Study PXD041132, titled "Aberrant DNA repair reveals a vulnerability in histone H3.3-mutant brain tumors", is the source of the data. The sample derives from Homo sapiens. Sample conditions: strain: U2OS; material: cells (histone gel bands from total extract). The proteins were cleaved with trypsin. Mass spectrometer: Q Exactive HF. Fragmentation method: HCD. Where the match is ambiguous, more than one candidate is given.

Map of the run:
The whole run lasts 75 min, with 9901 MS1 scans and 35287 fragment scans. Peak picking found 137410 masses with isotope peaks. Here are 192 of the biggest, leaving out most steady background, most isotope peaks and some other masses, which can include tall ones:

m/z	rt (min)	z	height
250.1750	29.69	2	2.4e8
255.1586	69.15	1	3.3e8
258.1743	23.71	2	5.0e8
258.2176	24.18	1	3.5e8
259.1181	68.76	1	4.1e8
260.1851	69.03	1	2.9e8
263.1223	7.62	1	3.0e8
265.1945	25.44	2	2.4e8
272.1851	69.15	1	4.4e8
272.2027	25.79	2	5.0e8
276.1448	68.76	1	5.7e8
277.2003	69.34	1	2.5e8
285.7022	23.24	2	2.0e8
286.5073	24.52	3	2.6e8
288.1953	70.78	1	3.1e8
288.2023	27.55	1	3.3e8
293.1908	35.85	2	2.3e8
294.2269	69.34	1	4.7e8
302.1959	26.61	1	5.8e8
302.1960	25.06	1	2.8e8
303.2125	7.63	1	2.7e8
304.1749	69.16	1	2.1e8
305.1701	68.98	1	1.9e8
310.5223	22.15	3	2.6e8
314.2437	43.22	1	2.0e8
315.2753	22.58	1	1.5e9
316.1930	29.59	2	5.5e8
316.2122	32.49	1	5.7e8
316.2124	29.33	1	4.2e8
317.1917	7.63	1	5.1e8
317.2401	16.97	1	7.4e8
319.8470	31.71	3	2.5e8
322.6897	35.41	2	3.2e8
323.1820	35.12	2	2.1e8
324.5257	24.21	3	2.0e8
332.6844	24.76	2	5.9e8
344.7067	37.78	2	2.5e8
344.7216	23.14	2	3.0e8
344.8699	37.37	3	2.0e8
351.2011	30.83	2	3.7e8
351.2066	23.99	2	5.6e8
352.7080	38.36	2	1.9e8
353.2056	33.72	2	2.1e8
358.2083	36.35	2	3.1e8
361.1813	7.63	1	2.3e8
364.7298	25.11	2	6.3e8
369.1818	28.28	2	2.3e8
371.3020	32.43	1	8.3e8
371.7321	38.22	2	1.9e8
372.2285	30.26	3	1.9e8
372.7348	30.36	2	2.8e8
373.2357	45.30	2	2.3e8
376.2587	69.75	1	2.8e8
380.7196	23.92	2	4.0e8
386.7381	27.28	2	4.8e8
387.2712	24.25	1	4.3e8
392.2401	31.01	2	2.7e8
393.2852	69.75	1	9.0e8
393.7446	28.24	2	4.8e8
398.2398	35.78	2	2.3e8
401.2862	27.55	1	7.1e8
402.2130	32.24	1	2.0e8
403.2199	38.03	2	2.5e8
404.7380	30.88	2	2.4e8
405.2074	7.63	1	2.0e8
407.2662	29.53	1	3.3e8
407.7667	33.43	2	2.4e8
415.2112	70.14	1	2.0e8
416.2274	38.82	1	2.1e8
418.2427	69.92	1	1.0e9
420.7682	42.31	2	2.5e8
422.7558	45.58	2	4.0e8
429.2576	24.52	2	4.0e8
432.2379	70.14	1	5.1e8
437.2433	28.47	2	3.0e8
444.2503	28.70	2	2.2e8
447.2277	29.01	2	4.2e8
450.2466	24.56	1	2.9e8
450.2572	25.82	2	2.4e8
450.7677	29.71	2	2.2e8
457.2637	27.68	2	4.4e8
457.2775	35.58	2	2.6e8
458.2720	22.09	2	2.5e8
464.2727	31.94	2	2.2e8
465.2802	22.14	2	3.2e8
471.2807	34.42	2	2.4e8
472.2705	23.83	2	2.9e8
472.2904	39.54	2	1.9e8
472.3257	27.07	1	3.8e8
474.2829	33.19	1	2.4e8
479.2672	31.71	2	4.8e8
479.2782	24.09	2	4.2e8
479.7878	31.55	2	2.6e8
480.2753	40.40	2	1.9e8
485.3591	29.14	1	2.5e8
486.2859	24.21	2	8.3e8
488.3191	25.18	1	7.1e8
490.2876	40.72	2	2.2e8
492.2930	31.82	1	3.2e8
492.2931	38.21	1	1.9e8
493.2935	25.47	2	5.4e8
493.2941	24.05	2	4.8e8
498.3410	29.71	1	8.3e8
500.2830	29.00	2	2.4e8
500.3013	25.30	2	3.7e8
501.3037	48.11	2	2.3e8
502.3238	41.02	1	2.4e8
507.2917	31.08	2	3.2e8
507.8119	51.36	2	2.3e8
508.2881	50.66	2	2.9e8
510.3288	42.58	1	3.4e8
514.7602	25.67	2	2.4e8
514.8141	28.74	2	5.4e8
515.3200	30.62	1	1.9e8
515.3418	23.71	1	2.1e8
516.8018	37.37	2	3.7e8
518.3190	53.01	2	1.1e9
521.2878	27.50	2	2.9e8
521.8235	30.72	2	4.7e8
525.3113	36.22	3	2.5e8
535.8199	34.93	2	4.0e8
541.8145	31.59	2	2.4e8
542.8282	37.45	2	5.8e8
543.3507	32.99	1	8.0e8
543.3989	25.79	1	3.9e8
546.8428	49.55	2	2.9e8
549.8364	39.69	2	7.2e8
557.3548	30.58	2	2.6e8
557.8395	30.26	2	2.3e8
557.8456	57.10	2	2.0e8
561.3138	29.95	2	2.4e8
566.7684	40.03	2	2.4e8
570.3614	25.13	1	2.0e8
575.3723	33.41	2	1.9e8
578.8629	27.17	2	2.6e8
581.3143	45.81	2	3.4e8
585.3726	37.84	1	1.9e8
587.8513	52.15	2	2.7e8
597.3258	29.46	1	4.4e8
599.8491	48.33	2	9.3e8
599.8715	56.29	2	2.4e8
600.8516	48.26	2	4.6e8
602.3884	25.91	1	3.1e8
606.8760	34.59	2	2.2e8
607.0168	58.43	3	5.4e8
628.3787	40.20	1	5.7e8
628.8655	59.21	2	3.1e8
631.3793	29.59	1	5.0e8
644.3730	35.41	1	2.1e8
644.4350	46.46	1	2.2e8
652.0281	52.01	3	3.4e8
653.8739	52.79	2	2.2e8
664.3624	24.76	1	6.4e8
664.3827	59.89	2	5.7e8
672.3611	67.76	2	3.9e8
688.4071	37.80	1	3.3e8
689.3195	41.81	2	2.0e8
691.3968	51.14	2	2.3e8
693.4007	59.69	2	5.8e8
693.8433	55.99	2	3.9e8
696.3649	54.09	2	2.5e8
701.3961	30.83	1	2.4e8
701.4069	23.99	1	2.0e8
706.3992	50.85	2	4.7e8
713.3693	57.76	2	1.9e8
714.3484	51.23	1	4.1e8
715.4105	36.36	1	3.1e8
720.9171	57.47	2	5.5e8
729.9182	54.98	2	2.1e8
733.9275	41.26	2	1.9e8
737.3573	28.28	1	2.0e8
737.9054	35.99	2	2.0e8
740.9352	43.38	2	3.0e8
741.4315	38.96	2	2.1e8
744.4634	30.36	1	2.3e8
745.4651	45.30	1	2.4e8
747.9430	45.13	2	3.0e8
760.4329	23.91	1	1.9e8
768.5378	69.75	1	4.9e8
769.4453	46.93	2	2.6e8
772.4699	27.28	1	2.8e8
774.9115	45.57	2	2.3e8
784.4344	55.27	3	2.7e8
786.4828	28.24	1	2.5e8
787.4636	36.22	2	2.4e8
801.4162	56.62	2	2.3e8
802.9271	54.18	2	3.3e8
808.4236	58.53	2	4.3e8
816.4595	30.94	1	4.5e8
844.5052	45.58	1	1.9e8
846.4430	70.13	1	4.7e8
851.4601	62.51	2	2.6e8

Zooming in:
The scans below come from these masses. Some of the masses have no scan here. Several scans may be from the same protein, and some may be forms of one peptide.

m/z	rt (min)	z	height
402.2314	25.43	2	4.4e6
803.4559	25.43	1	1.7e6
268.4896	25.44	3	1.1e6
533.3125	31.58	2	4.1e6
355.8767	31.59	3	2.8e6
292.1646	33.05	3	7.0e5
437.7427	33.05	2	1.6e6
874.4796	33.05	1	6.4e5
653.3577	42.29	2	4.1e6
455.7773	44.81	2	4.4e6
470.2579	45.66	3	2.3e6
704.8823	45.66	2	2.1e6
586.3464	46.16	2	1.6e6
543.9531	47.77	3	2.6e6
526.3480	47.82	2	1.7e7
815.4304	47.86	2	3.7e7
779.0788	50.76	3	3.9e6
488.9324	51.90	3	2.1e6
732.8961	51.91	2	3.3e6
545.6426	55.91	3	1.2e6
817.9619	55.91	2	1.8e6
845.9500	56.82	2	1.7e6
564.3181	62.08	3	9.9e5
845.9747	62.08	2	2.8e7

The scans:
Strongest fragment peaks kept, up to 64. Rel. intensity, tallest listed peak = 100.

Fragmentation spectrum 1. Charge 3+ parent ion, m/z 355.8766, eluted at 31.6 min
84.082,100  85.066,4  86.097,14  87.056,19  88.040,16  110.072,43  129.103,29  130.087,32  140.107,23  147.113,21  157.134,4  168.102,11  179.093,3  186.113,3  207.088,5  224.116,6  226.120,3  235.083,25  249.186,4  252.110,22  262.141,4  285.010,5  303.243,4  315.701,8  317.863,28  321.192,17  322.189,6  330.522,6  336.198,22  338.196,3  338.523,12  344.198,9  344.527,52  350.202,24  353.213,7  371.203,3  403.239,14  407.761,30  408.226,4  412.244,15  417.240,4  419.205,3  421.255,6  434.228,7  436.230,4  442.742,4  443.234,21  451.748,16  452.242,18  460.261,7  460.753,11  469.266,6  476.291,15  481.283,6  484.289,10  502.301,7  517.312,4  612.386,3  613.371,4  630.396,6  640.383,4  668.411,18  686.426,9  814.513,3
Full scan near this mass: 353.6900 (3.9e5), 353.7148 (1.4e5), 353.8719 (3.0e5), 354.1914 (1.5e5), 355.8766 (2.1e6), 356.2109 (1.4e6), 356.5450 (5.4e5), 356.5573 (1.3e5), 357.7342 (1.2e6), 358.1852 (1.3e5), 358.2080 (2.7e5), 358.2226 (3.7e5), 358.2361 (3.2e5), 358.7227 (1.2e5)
Peptide: NHK(+56.03)LRVDK (90%)
Source protein: Large ribosomal subunit protein uL4 (RPL4, P36578)
What each peak is:
* 84.08 = K-NH3 immonium
* 110.07 = H immonium
* 130.09 = y1-NH3
* 407.76 = y6++
* 129.10 = y1-H2O
* 317.86 = y7+++
* 235.08 = b2-NH3
* 350.20 = precursor-NH3+++
* 252.11 = b2
* 147.11 = y1
* 87.06 = a1
* 451.75 = b7-NH3++
* 88.04 = D immonium
* 476.29 = y7++
* 86.10 = L/I immonium
* 484.29 = LRVD internal
* 315.70 = y5++
* 460.26 = b7++
* 353.21 = b5++
* 630.40 = y5
* 224.12 = a2
* 262.14 = y2
* 436.23 = b3
* 517.31 = y4
* 613.37 = y5-NH3
* 814.51 = y6
* 371.20 = RVD internal
* 419.21 = b3-NH3
* 612.39 = y5-H2O

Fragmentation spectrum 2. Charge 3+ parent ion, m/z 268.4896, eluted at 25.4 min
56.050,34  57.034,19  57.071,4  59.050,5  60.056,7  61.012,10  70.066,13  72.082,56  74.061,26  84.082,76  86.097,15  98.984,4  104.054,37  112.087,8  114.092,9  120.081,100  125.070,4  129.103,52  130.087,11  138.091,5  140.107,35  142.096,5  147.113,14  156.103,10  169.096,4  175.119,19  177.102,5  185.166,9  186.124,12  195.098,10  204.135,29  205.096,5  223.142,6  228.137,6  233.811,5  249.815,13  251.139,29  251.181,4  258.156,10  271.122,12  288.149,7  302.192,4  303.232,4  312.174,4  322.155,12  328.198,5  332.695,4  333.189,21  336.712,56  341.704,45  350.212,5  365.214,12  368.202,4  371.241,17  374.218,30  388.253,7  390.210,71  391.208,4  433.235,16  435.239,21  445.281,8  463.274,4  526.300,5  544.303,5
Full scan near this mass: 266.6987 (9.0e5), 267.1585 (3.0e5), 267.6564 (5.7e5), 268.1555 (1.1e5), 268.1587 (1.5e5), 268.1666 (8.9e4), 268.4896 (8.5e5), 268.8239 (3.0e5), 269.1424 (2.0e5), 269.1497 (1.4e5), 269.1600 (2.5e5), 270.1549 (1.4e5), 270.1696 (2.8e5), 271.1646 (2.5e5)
Peptide: MRAGK(+56.03)GK (90%)
Source protein: Large ribosomal subunit protein uL4 (RPL4, P36578)
What each peak is:
* 84.08 = K-NH3 immonium
* 336.71 = y6++
* 129.10 = y1-H2O
* 104.05 = M immonium
* 204.14 = y2
* 74.06 = y1++
* 147.11 = y1
* 271.12 = b2-NH3
* 186.12 = y2-H2O
* 130.09 = y1-NH3
* 445.28 = y4
* 112.09 = R-NH3 immonium
* 288.15 = b2
* 388.25 = y3
* 223.14 = y4++
* 328.20 = y6-NH3++

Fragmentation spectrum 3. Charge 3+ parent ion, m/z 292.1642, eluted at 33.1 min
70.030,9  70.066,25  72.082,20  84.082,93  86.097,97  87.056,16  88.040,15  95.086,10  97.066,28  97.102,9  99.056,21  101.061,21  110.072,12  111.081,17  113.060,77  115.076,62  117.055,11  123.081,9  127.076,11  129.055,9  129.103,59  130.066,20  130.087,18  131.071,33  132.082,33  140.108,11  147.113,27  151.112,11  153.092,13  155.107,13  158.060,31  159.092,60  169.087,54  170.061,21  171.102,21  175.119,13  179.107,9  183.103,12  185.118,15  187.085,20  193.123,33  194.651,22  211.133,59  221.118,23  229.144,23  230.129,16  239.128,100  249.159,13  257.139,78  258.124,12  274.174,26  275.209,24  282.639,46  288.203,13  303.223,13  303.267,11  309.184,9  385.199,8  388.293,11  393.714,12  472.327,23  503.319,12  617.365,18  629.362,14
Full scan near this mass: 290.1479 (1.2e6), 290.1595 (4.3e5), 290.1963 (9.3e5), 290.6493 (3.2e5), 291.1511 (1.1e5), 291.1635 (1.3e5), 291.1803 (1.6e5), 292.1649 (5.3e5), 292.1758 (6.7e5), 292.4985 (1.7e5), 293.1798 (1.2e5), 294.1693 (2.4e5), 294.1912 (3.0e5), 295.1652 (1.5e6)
Peptide: AWNDIKK (99%)
Source protein: Large ribosomal subunit protein uL4 (RPL4, P36578)
What each peak is:
* 86.10 = L/I immonium
* 84.08 = K-NH3 immonium
* 159.09 = W immonium
* 129.10 = y1-H2O
* 147.11 = y1
* 275.21 = y2
* 194.65 = y3++
* 617.37 = y5
* 130.09 = y1-NH3
* 230.13 = a2
* 87.06 = N immonium
* 88.04 = D immonium
* 393.71 = y6-NH3++
* 503.32 = y4
* 258.12 = b2
* 388.29 = y3
* 309.18 = y5++

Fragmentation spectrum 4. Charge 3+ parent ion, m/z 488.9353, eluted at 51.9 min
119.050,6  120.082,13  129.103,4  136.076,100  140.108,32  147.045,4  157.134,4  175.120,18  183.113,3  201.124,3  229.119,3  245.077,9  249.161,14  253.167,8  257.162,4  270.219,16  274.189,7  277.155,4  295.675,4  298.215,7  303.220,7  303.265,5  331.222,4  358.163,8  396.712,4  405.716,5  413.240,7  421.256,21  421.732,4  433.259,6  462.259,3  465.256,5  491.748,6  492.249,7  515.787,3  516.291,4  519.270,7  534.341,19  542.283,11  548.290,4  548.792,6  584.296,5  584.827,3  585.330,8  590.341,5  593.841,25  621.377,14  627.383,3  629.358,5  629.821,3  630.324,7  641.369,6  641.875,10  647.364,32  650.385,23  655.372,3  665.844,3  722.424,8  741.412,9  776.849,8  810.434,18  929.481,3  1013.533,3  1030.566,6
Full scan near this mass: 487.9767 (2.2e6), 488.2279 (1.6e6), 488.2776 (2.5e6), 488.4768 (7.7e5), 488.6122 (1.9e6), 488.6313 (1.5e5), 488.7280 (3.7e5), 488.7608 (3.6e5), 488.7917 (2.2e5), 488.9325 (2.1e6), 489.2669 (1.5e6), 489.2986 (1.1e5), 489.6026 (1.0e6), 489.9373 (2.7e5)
Peptide: K(+56.03)LDELYGTWRK (90%)
Source protein: Large ribosomal subunit protein uL4 (RPL4, P36578)
What each peak is:
* 136.08 = Y immonium
* 647.36 = y5
* 810.43 = y6
* 270.22 = a2
* 542.28 = b4
* 358.16 = LDE internal
* 413.24 = b3
* 298.22 = b2
* 590.34 = y4
* 405.72 = y6++
* 584.30 = y9++
* 629.36 = y5-H2O
* 129.10 = y1-H2O
* 157.13 = a1
* 396.71 = y6-H2O++
* 295.68 = y4++
* 655.37 = b5
* 462.26 = y7++

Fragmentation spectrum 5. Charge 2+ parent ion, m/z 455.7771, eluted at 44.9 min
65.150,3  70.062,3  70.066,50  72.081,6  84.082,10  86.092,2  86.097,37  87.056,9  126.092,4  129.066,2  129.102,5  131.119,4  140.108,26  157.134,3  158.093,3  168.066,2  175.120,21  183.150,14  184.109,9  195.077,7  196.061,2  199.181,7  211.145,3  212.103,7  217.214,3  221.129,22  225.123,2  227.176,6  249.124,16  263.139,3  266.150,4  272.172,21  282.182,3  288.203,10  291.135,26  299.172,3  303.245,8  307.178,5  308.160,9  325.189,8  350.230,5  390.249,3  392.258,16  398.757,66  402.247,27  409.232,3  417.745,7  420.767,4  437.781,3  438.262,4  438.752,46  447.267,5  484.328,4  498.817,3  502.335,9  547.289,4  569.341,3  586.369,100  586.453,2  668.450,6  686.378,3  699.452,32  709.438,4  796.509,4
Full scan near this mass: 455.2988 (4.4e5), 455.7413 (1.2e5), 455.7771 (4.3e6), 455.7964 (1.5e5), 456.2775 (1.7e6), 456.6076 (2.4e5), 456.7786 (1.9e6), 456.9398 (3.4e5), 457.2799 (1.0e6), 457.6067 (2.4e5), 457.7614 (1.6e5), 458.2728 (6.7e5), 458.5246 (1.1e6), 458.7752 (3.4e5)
Peptide: NPLK(+56.03)NLR (90%)
Source protein: Large ribosomal subunit protein uL4 (RPL4, P36578) (or a close relative)
What each peak is:
* 586.37 = y4
* 398.76 = y6++
* 70.07 = P immonium
* 86.10 = L/I immonium
* 699.45 = y5
* 402.25 = y3
* 175.12 = y1
* 183.15 = PL-CO internal
* 288.20 = y2
* 87.06 = a1
* 308.16 = b3-NH3
* 184.11 = a2
* 325.19 = b3
* 212.10 = b2
* 195.08 = b2-NH3
* 307.18 = b3-H2O
* 350.23 = y5++
* 447.27 = precursor-NH3++
* 796.51 = y6
* 211.15 = PL internal
* 569.34 = y4-NH3
* 158.09 = y1-NH3
* 299.17 = K(+56.03)N internal

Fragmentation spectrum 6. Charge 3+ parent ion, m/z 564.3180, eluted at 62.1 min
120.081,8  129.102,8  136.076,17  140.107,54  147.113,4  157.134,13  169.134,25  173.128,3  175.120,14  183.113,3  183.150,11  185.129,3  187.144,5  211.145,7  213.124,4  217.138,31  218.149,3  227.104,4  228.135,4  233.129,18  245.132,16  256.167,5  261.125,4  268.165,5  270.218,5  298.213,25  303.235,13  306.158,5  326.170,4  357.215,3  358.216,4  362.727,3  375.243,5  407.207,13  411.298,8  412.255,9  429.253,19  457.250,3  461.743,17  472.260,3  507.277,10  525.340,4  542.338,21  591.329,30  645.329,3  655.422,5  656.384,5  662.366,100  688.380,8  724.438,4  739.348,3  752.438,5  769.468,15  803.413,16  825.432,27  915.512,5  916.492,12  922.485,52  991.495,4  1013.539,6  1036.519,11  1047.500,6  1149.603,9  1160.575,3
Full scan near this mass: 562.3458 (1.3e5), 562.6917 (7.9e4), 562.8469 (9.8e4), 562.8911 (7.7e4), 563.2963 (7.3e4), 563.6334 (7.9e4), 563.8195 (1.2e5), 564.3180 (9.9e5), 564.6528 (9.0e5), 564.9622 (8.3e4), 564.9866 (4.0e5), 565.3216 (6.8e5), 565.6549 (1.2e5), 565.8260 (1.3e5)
Peptide: IMLK(+56.03)LNPYAK(+56.03)TMR (90%)
Source protein: Large ribosomal subunit protein uL4 (RPL4, P36578)
What each peak is:
* 662.37 = y5
* 922.49 = y7
* 217.14 = a2
* 591.33 = y4
* 825.43 = y6
* 298.21 = LK(+56.03) internal
* 542.34 = b4
* 429.25 = MLK(+56.03) internal
* 233.13 = PY-CO internal
* 461.74 = y7++
* 136.08 = Y immonium
* 245.13 = b2
* 769.47 = b6
* 175.12 = y1
* 407.21 = y3
* 1036.52 = y8
* 412.26 = K(+56.03)LN internal
* 1149.60 = y9
* 411.30 = LK(+56.03)L internal
* 655.42 = b5
* 270.22 = LK(+56.03)-CO internal
* 752.44 = b6-NH3
* 306.16 = y2
* 256.17 = AK(+56.03) internal
* 261.13 = PY internal
* 228.14 = LN internal
* 358.22 = b3
* 525.34 = LK(+56.03)LN internal
* 357.22 = AK(+56.03)T internal

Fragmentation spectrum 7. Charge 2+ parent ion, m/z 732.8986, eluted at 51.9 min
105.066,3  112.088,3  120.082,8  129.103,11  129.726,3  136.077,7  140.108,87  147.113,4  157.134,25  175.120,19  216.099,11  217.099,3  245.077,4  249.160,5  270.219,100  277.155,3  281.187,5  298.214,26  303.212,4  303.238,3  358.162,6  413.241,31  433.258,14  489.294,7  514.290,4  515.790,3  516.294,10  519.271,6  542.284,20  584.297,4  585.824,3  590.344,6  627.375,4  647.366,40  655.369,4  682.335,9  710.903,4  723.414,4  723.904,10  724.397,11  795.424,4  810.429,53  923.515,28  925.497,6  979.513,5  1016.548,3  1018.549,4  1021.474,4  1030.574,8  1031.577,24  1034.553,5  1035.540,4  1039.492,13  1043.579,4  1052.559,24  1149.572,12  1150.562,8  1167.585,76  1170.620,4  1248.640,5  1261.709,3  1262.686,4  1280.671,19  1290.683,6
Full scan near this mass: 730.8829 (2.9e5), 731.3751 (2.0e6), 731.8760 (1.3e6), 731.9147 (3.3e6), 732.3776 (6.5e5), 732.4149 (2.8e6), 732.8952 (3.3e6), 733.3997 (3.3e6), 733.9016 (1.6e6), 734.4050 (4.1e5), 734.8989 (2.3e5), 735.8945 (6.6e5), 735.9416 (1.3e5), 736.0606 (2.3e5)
The same neutral mass as scan 4, in a different charge state and at about the same time. The peaks in common include that scan's b2, b3, b4, b5, y4, y5, y6 and y9++.
Peptide: K(+56.03)LDELYGTWRK (90%)
Source protein: Large ribosomal subunit protein uL4 (RPL4, P36578)
What each peak is:
* 270.22 = a2
* 1167.59 = y9
* 810.43 = y6
* 647.37 = y5
* 413.24 = b3
* 923.52 = y7
* 298.21 = b2
* 157.13 = a1
* 1052.56 = y8
* 542.28 = b4
* 1280.67 = y10
* 1149.57 = y9-H2O
* 129.10 = y1-H2O
* 1150.56 = y9-NH3
* 489.29 = y3
* 136.08 = Y immonium
* 590.34 = y4
* 358.16 = LDE internal
* 1034.55 = y8-H2O
* 249.16 = LY-CO internal
* 281.19 = b2-NH3
* 514.29 = a4
* 303.21 = y2
* 627.38 = a5
* 245.08 = DE internal
* 655.37 = b5
* 1035.54 = y8-NH3
* 147.11 = y1
* 584.30 = y9++
* 112.09 = R-NH3 immonium
* 277.16 = LY internal

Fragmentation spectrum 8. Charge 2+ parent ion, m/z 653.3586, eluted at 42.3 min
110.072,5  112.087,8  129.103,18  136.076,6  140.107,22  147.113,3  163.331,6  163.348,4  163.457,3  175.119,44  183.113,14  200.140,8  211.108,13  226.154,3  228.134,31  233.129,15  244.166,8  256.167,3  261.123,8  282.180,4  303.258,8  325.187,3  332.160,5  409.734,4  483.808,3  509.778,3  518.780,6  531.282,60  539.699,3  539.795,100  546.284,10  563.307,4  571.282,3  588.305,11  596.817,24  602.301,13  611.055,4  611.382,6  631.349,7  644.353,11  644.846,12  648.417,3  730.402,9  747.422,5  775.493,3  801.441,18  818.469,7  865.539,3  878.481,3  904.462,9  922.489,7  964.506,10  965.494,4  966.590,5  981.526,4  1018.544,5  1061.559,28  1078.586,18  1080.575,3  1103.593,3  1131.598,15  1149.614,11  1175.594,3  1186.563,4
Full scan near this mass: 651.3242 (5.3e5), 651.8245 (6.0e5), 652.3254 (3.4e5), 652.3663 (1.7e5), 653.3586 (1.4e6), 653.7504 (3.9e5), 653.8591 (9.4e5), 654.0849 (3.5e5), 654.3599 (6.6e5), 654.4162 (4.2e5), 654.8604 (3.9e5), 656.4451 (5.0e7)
Peptide: LNPYAK(+56.03)TMRR (90%)
Source protein: Large ribosomal subunit protein uL4 (RPL4, P36578)
What each peak is:
* 539.80 = y8++
* 531.28 = y8-NH3++
* 175.12 = y1
* 228.13 = b2
* 1061.56 = y8-NH3
* 596.82 = y9++
* 1078.59 = y8
* 801.44 = y6-NH3
* 1131.60 = b9
* 233.13 = PY-CO internal
* 211.11 = b2-NH3
* 644.85 = precursor-NH3++
* 588.31 = y9-NH3++
* 644.35 = precursor-H2O++
* 964.51 = y7-NH3
* 546.28 = y4-NH3
* 730.40 = y5-NH3
* 261.12 = PY internal
* 112.09 = R-NH3 immonium
* 200.14 = a2
* 818.47 = y6
* 136.08 = Y immonium
* 332.16 = PYA internal
* 747.42 = y5
* 409.73 = y6++
* 563.31 = y4
* 981.53 = y7
* 325.19 = b3
* 1175.59 = y9-NH3
* 256.17 = AK(+56.03) internal

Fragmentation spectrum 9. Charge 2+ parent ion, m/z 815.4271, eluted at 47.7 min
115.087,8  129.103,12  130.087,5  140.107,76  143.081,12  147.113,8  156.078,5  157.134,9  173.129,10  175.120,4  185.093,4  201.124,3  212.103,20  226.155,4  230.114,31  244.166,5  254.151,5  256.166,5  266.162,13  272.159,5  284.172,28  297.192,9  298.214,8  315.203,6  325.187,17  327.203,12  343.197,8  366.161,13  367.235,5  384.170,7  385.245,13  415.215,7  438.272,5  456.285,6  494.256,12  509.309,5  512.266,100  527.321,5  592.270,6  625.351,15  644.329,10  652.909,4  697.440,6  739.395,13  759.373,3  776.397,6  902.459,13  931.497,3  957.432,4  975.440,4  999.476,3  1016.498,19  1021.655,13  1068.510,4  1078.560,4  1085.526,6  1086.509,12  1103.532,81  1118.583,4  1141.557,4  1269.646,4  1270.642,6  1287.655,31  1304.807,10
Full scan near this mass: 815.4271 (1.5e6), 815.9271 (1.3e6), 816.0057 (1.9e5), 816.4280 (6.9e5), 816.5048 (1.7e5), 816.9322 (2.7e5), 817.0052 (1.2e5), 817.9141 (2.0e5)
Peptide: AASLK(+56.03)SNYNLPMHK (90%)
Source protein: Large ribosomal subunit protein uL4 (RPL4, P36578)
What each peak is:
* 512.27 = y4
* 1103.53 = y9
* 1287.66 = y10
* 230.11 = b3
* 284.17 = y2
* 212.10 = b3-H2O
* 1016.50 = y8
* 325.19 = b4-H2O
* 625.35 = y5
* 902.46 = y7
* 266.16 = y2-H2O
* 366.16 = PMH internal
* 385.25 = SLK(+56.03) internal
* 739.40 = y6
* 1086.51 = y9-NH3
* 129.10 = y1-H2O
* 494.26 = b9-H2O++
* 143.08 = b2
* 644.33 = y10++
* 173.13 = SL-CO internal
* 115.09 = a2
* 298.21 = LK(+56.03) internal
* 147.11 = y1
* 343.20 = b4
* 415.22 = y3
* 315.20 = a4
* 1270.64 = y10-NH3
* 1085.53 = y9-H2O
* 456.29 = ASLK(+56.03) internal
* 509.31 = b5-H2O
* 244.17 = K(+56.03)S-CO internal
* 367.24 = SLK(+56.03)-H2O internal
* 527.32 = b5
* 272.16 = K(+56.03)S internal
* 254.15 = K(+56.03)S-H2O internal
* 130.09 = y1-NH3
* 1269.65 = y10-H2O
* 1118.58 = b10
* 201.12 = SL internal
* 999.48 = y8-NH3

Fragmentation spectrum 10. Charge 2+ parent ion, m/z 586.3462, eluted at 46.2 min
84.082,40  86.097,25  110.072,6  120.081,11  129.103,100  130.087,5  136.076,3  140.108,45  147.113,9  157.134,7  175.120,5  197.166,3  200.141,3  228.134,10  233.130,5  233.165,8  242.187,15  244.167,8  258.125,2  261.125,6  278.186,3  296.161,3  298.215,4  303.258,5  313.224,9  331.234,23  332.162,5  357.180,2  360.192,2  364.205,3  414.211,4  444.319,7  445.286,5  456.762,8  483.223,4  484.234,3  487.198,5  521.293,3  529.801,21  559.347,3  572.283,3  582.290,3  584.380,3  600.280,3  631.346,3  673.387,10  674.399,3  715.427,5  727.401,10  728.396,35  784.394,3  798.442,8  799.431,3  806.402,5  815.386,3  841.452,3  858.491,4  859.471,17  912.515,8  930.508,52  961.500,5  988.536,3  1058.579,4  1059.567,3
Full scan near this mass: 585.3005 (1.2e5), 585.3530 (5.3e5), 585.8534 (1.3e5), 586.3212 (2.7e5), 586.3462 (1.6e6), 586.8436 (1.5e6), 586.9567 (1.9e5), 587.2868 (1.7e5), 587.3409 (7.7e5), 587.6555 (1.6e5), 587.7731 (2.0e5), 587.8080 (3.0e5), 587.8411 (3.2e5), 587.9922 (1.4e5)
Peptide: LKAWNDIK(+56.03)K (90%)
Source protein: Large ribosomal subunit protein uL4 (RPL4, P36578)
What each peak is:
* 129.10 = y1-H2O
* 930.51 = y7
* 84.08 = K-NH3 immonium
* 86.10 = L/I immonium
* 331.23 = y2
* 529.80 = y8++
* 859.47 = y6
* 242.19 = b2
* 673.39 = y5
* 147.11 = y1
* 313.22 = b3
* 444.32 = y3
* 130.09 = y1-NH3
* 487.20 = AWND internal
* 559.35 = y4
* 521.29 = y8-NH3++
* 841.45 = b7

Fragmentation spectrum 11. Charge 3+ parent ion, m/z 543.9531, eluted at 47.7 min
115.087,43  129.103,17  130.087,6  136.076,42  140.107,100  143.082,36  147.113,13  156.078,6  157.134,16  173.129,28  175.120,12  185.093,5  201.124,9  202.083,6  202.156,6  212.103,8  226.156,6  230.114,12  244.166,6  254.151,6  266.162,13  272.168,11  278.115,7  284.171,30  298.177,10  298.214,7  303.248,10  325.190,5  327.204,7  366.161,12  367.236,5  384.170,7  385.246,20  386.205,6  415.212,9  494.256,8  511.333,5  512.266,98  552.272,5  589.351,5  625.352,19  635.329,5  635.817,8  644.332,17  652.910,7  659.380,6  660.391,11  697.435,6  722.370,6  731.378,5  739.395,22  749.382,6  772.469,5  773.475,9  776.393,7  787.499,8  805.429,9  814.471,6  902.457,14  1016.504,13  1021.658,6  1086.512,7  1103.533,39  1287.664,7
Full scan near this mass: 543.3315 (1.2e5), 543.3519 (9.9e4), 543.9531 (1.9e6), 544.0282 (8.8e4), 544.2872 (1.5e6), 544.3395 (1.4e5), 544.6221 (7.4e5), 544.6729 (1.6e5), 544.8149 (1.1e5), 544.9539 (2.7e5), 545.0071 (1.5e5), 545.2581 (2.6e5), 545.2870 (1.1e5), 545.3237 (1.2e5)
The same neutral mass as scan 9, in a different charge state and at about the same time. Recurring here: that scan's y4, y5, y6, y7, y8, y9, y10 and y10++.
Peptide: AASLK(+56.03)SNYNLPMHK (90%)
Source protein: Large ribosomal subunit protein uL4 (RPL4, P36578)
What each peak is:
* 512.27 = y4
* 115.09 = a2
* 136.08 = Y immonium
* 1103.53 = y9
* 143.08 = b2
* 284.17 = y2
* 173.13 = SL-CO internal
* 739.40 = y6
* 385.25 = SLK(+56.03) internal
* 625.35 = y5
* 644.33 = y10++
* 129.10 = y1-H2O
* 902.46 = y7
* 147.11 = y1
* 1016.50 = y8
* 266.16 = y2-H2O
* 230.11 = b3
* 366.16 = PMH internal
* 415.21 = y3
* 201.12 = SL internal
* 635.82 = y10-NH3++
* 494.26 = y4-H2O
* 212.10 = b3-H2O
* 298.21 = LK(+56.03) internal
* 1086.51 = y9-NH3
* 1287.66 = y10
* 278.12 = NY internal
* 386.21 = K(+56.03)SN internal
* 130.09 = y1-NH3
* 722.37 = y6-NH3
* 202.08 = SN internal
* 367.24 = SLK(+56.03)-H2O internal
* 552.27 = y9++
* 635.33 = y10-H2O++
* 325.19 = b4-H2O

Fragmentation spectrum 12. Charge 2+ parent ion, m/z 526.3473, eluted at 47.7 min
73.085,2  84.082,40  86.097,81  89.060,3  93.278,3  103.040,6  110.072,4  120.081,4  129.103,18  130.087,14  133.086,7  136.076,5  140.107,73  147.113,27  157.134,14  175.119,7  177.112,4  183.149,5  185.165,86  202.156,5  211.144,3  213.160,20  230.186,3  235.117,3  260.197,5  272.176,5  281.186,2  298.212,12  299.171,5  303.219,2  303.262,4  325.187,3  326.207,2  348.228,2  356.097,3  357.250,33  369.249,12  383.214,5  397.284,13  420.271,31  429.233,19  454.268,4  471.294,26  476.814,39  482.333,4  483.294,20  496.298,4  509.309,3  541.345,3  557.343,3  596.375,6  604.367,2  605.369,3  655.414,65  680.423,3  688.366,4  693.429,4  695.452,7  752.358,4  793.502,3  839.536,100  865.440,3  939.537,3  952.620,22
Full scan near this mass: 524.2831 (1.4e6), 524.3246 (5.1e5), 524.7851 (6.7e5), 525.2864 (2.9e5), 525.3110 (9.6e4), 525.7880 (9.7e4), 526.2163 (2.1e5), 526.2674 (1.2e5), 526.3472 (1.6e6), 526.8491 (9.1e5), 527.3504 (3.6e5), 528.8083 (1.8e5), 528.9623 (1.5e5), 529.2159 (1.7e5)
Peptide: VLK(+56.03)K(+56.03)NPLK (90%)
Source protein: Large ribosomal subunit protein uL4 (RPL4, P36578)
What each peak is:
* 839.54 = y6
* 185.17 = a2
* 86.10 = L/I immonium
* 655.41 = y5
* 84.08 = K-NH3 immonium
* 476.81 = y7++
* 357.25 = y3
* 420.27 = y6++
* 147.11 = y1
* 471.29 = y4
* 952.62 = y7
* 213.16 = b2
* 483.29 = K(+56.03)K(+56.03)N internal
* 129.10 = y1-H2O
* 130.09 = y1-NH3
* 397.28 = b3
* 369.25 = K(+56.03)K(+56.03) internal
* 298.21 = LK(+56.03) internal
* 695.45 = b5
* 596.38 = LK(+56.03)K(+56.03)N internal
* 299.17 = K(+56.03)N internal
* 260.20 = y2
* 183.15 = PL-CO internal
* 454.27 = y4-NH3
* 482.33 = LK(+56.03)K(+56.03) internal
* 211.14 = PL internal
* 509.31 = K(+56.03)NPL internal
* 325.19 = NPL internal
* 348.23 = b5++

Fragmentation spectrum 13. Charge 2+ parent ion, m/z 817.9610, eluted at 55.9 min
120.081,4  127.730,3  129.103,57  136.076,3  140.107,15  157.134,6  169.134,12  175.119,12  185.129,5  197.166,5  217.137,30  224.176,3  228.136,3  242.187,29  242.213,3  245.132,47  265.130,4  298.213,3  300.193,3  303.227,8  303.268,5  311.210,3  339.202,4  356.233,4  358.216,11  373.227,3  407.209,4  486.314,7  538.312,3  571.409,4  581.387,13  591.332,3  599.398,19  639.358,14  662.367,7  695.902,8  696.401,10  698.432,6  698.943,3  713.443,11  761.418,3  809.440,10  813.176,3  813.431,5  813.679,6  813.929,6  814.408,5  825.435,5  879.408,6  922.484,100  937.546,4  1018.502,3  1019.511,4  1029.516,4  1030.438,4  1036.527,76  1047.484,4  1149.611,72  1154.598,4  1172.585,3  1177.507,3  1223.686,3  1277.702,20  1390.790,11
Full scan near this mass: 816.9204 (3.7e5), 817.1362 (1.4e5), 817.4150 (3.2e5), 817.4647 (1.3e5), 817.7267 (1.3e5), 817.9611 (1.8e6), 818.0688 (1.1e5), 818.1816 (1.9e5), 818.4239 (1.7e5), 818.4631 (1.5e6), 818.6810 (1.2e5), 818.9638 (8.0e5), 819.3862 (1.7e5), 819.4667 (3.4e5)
Against scan 6, the neutral mass is about 56.02 Da lighter. The peaks in common include that scan's y1, y3, y4, y5, y6, y7, y8 and y9. Shifted by that mass: scan 6's b4 to 486.31, b5 to 599.40, b6 to 713.44.
Peptide: IMLKLNPYAK(+56.03)TMR (90%)
Source protein: Large ribosomal subunit protein uL4 (RPL4, P36578)
What each peak is:
* 922.48 = y7
* 1036.53 = y8
* 1149.61 = y9
* 245.13 = b2
* 217.14 = a2
* 242.19 = LK internal
* 1277.70 = y10
* 599.40 = b5
* 639.36 = y10++
* 581.39 = b5-H2O
* 175.12 = y1
* 713.44 = b6
* 1390.79 = y11
* 358.22 = b3
* 696.40 = y11++ isotope
* 809.44 = precursor-NH3++
* 695.90 = y11++
* 486.31 = b4
* 662.37 = y5
* 825.44 = y6
* 1019.51 = y8-NH3
* 407.21 = y3
* 356.23 = KLN internal
* 761.42 = y12++
* 591.33 = y4
* 228.14 = LN internal
* 373.23 = MLK internal
* 1018.50 = y8-H2O
* 136.08 = Y immonium

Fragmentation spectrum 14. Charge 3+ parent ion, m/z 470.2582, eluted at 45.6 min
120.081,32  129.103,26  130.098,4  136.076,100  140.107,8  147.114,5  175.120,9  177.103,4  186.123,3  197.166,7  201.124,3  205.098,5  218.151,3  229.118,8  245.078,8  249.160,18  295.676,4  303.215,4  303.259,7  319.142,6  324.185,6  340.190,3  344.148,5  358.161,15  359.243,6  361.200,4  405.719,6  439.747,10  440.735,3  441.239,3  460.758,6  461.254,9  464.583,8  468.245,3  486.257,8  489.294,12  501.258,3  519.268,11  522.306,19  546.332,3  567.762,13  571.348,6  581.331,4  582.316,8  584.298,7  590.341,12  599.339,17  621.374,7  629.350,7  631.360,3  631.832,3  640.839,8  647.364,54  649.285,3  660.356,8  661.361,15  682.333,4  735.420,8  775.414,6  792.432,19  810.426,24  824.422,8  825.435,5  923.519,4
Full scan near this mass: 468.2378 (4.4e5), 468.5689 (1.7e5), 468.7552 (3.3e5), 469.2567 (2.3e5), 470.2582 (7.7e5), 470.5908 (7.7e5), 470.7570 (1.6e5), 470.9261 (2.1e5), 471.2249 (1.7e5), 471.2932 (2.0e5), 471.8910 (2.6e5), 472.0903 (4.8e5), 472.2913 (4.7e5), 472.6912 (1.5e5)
Relative to scan 7, this peptide measures about 56.03 Da lighter. Recurring here: scan 7's y1, y2, y3, y4, y5, y6, y7 and y9++. Shifted by that mass: that scan's b4 to 486.26, b5 to 599.34.
Peptide: KLDELYGTWRK (99%)
Source protein: Large ribosomal subunit protein uL4 (RPL4, P36578)
What each peak is:
* 136.08 = Y immonium
* 647.36 = y5
* 129.10 = y1-H2O
* 810.43 = y6
* 599.34 = b5
* 358.16 = LDE internal
* 590.34 = y4
* 489.29 = y3
* 486.26 = b4
* 229.12 = LD internal
* 245.08 = DE internal
* 582.32 = b5-NH3
* 464.58 = precursor-NH3+++
* 640.84 = y10++
* 584.30 = y9++
* 629.35 = y5-H2O
* 324.19 = y5++
* 405.72 = y6++
* 571.35 = a5
* 147.11 = y1
* 923.52 = y7
* 295.68 = y4++
* 303.22 = y2
* 581.33 = b5-H2O
* 201.12 = LD-CO internal
* 631.83 = b10++
* 501.26 = GTWR internal
* 340.19 = b3-NH3
* 468.25 = b4-H2O

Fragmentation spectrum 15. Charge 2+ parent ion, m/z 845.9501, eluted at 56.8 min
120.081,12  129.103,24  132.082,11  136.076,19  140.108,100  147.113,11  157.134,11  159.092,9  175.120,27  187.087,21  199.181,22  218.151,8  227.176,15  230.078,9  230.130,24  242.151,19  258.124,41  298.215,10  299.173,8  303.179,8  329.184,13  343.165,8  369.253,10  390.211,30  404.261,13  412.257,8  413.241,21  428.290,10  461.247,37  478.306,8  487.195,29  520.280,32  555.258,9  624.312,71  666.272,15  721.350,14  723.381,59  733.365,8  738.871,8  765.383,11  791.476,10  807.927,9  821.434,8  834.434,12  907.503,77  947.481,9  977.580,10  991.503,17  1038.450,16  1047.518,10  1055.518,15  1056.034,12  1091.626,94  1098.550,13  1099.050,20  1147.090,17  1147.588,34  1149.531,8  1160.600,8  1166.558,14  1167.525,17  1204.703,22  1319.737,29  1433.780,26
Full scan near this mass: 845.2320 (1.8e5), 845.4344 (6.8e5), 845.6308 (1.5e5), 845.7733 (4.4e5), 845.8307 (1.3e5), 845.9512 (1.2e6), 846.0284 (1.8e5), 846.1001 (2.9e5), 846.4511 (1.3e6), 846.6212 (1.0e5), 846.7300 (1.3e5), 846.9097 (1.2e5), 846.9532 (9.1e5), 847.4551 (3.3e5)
Relative to scan 3, the neutral mass is about 816.41 Da heavier. Recurring here: scan 3's b2. Shifted by that mass: scan 3's y2 to 1091.63 (y8 here), y3 to 1204.70 (y9 here), y4 to 1319.74 (y10 here), y5 to 1433.78 (y11 here).
Peptide: AWNDIK(+56.03)K(+56.03)VYASQR (90%)
Source protein: Large ribosomal subunit protein uL4 (RPL4, P36578)
What each peak is:
* 1091.63 = y8
* 907.50 = y7
* 624.31 = y5
* 723.38 = y6
* 258.12 = b2
* 461.25 = y4
* 390.21 = y3
* 487.20 = b4
* 1319.74 = y10
* 175.12 = y1
* 1433.78 = y11
* 230.13 = a2
* 1204.70 = y9
* 413.24 = DIK(+56.03) internal
* 136.08 = Y immonium
* 369.25 = K(+56.03)K(+56.03) internal
* 298.22 = IK(+56.03) internal
* 159.09 = W immonium
* 230.08 = ND internal
* 343.17 = NDI internal
* 303.18 = y2

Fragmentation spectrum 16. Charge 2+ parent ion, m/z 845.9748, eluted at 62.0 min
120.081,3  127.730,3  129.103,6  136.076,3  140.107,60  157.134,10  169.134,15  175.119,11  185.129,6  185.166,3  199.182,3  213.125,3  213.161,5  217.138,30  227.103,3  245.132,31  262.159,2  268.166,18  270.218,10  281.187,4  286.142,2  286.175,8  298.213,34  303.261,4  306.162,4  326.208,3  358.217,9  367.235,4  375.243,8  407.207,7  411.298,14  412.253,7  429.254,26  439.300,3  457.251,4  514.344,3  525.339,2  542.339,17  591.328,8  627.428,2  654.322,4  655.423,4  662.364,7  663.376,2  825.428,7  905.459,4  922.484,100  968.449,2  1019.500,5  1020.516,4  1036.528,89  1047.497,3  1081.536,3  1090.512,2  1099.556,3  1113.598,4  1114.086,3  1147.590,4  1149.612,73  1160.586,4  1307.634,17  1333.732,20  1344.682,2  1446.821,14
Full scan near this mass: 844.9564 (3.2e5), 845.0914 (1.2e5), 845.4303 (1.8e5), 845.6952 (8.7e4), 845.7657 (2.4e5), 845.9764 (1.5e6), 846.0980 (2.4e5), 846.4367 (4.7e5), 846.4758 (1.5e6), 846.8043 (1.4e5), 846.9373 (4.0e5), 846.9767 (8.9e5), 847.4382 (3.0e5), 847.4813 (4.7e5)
The same neutral mass as scan 6, at another charge and at about the same time. Recurring here: scan 6's y2, y3, y4, y5, y6, y7, y8 and y9.
Peptide: IMLK(+56.03)LNPYAK(+56.03)TMR (90%)
Source protein: Large ribosomal subunit protein uL4 (RPL4, P36578)
What each peak is:
* 922.48 = y7
* 1036.53 = y8
* 1149.61 = y9
* 298.21 = LK(+56.03) internal
* 245.13 = b2
* 217.14 = a2
* 429.25 = MLK(+56.03) internal
* 1333.73 = y10
* 268.17 = K(+56.03)T-H2O internal
* 542.34 = b4
* 411.30 = LK(+56.03)L internal
* 1446.82 = y11
* 175.12 = y1
* 270.22 = LK(+56.03)-CO internal
* 358.22 = b3
* 286.18 = K(+56.03)T internal
* 591.33 = y4
* 407.21 = y3
* 412.25 = K(+56.03)LN internal
* 662.36 = y5
* 825.43 = y6
* 1019.50 = y8-NH3
* 905.46 = y7-NH3
* 306.16 = y2
* 655.42 = b5
* 514.34 = a4
* 136.08 = Y immonium
* 525.34 = LK(+56.03)LN internal
* 627.43 = a5

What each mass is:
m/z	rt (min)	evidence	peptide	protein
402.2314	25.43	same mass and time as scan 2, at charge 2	MRAGK(+56.03)GK	RPL4
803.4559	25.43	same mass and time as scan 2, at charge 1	MRAGK(+56.03)GK	RPL4
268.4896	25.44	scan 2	MRAGK(+56.03)GK	RPL4
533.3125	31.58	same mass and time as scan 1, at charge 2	NHK(+56.03)LRVDK	RPL4
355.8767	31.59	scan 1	NHK(+56.03)LRVDK	RPL4
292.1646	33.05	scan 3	AWNDIKK	RPL4
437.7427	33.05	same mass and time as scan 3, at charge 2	AWNDIKK	RPL4
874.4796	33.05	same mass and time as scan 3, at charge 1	AWNDIKK	RPL4
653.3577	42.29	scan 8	LNPYAK(+56.03)TMRR	RPL4
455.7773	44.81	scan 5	NPLK(+56.03)NLR	RPL4 (or a close relative)
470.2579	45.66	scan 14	KLDELYGTWRK	RPL4
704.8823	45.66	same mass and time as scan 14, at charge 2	KLDELYGTWRK	RPL4
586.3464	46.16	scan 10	LKAWNDIK(+56.03)K	RPL4
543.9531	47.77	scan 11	AASLK(+56.03)SNYNLPMHK	RPL4
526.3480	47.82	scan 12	VLK(+56.03)K(+56.03)NPLK	RPL4
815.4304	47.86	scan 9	AASLK(+56.03)SNYNLPMHK	RPL4
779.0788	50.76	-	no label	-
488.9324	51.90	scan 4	K(+56.03)LDELYGTWRK	RPL4
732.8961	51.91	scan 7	K(+56.03)LDELYGTWRK	RPL4
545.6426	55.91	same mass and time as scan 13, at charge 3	IMLKLNPYAK(+56.03)TMR	RPL4
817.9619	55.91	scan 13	IMLKLNPYAK(+56.03)TMR	RPL4
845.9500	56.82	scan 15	AWNDIK(+56.03)K(+56.03)VYASQR	RPL4
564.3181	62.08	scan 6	IMLK(+56.03)LNPYAK(+56.03)TMR	RPL4
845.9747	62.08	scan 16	IMLK(+56.03)LNPYAK(+56.03)TMR	RPL4

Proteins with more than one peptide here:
- Scans 1, 2, 3, 4, 5, 6, 7, 8, 9, 10, 11, 12, 13, 14, 15 and 16: 11 peptides of Large ribosomal subunit protein uL4 (RPL4, P36578). These scans cover residues 174-195, 259-283, 313-337 and 346-353 of its 427 residues. 1 of the peptides could also come from a close relative.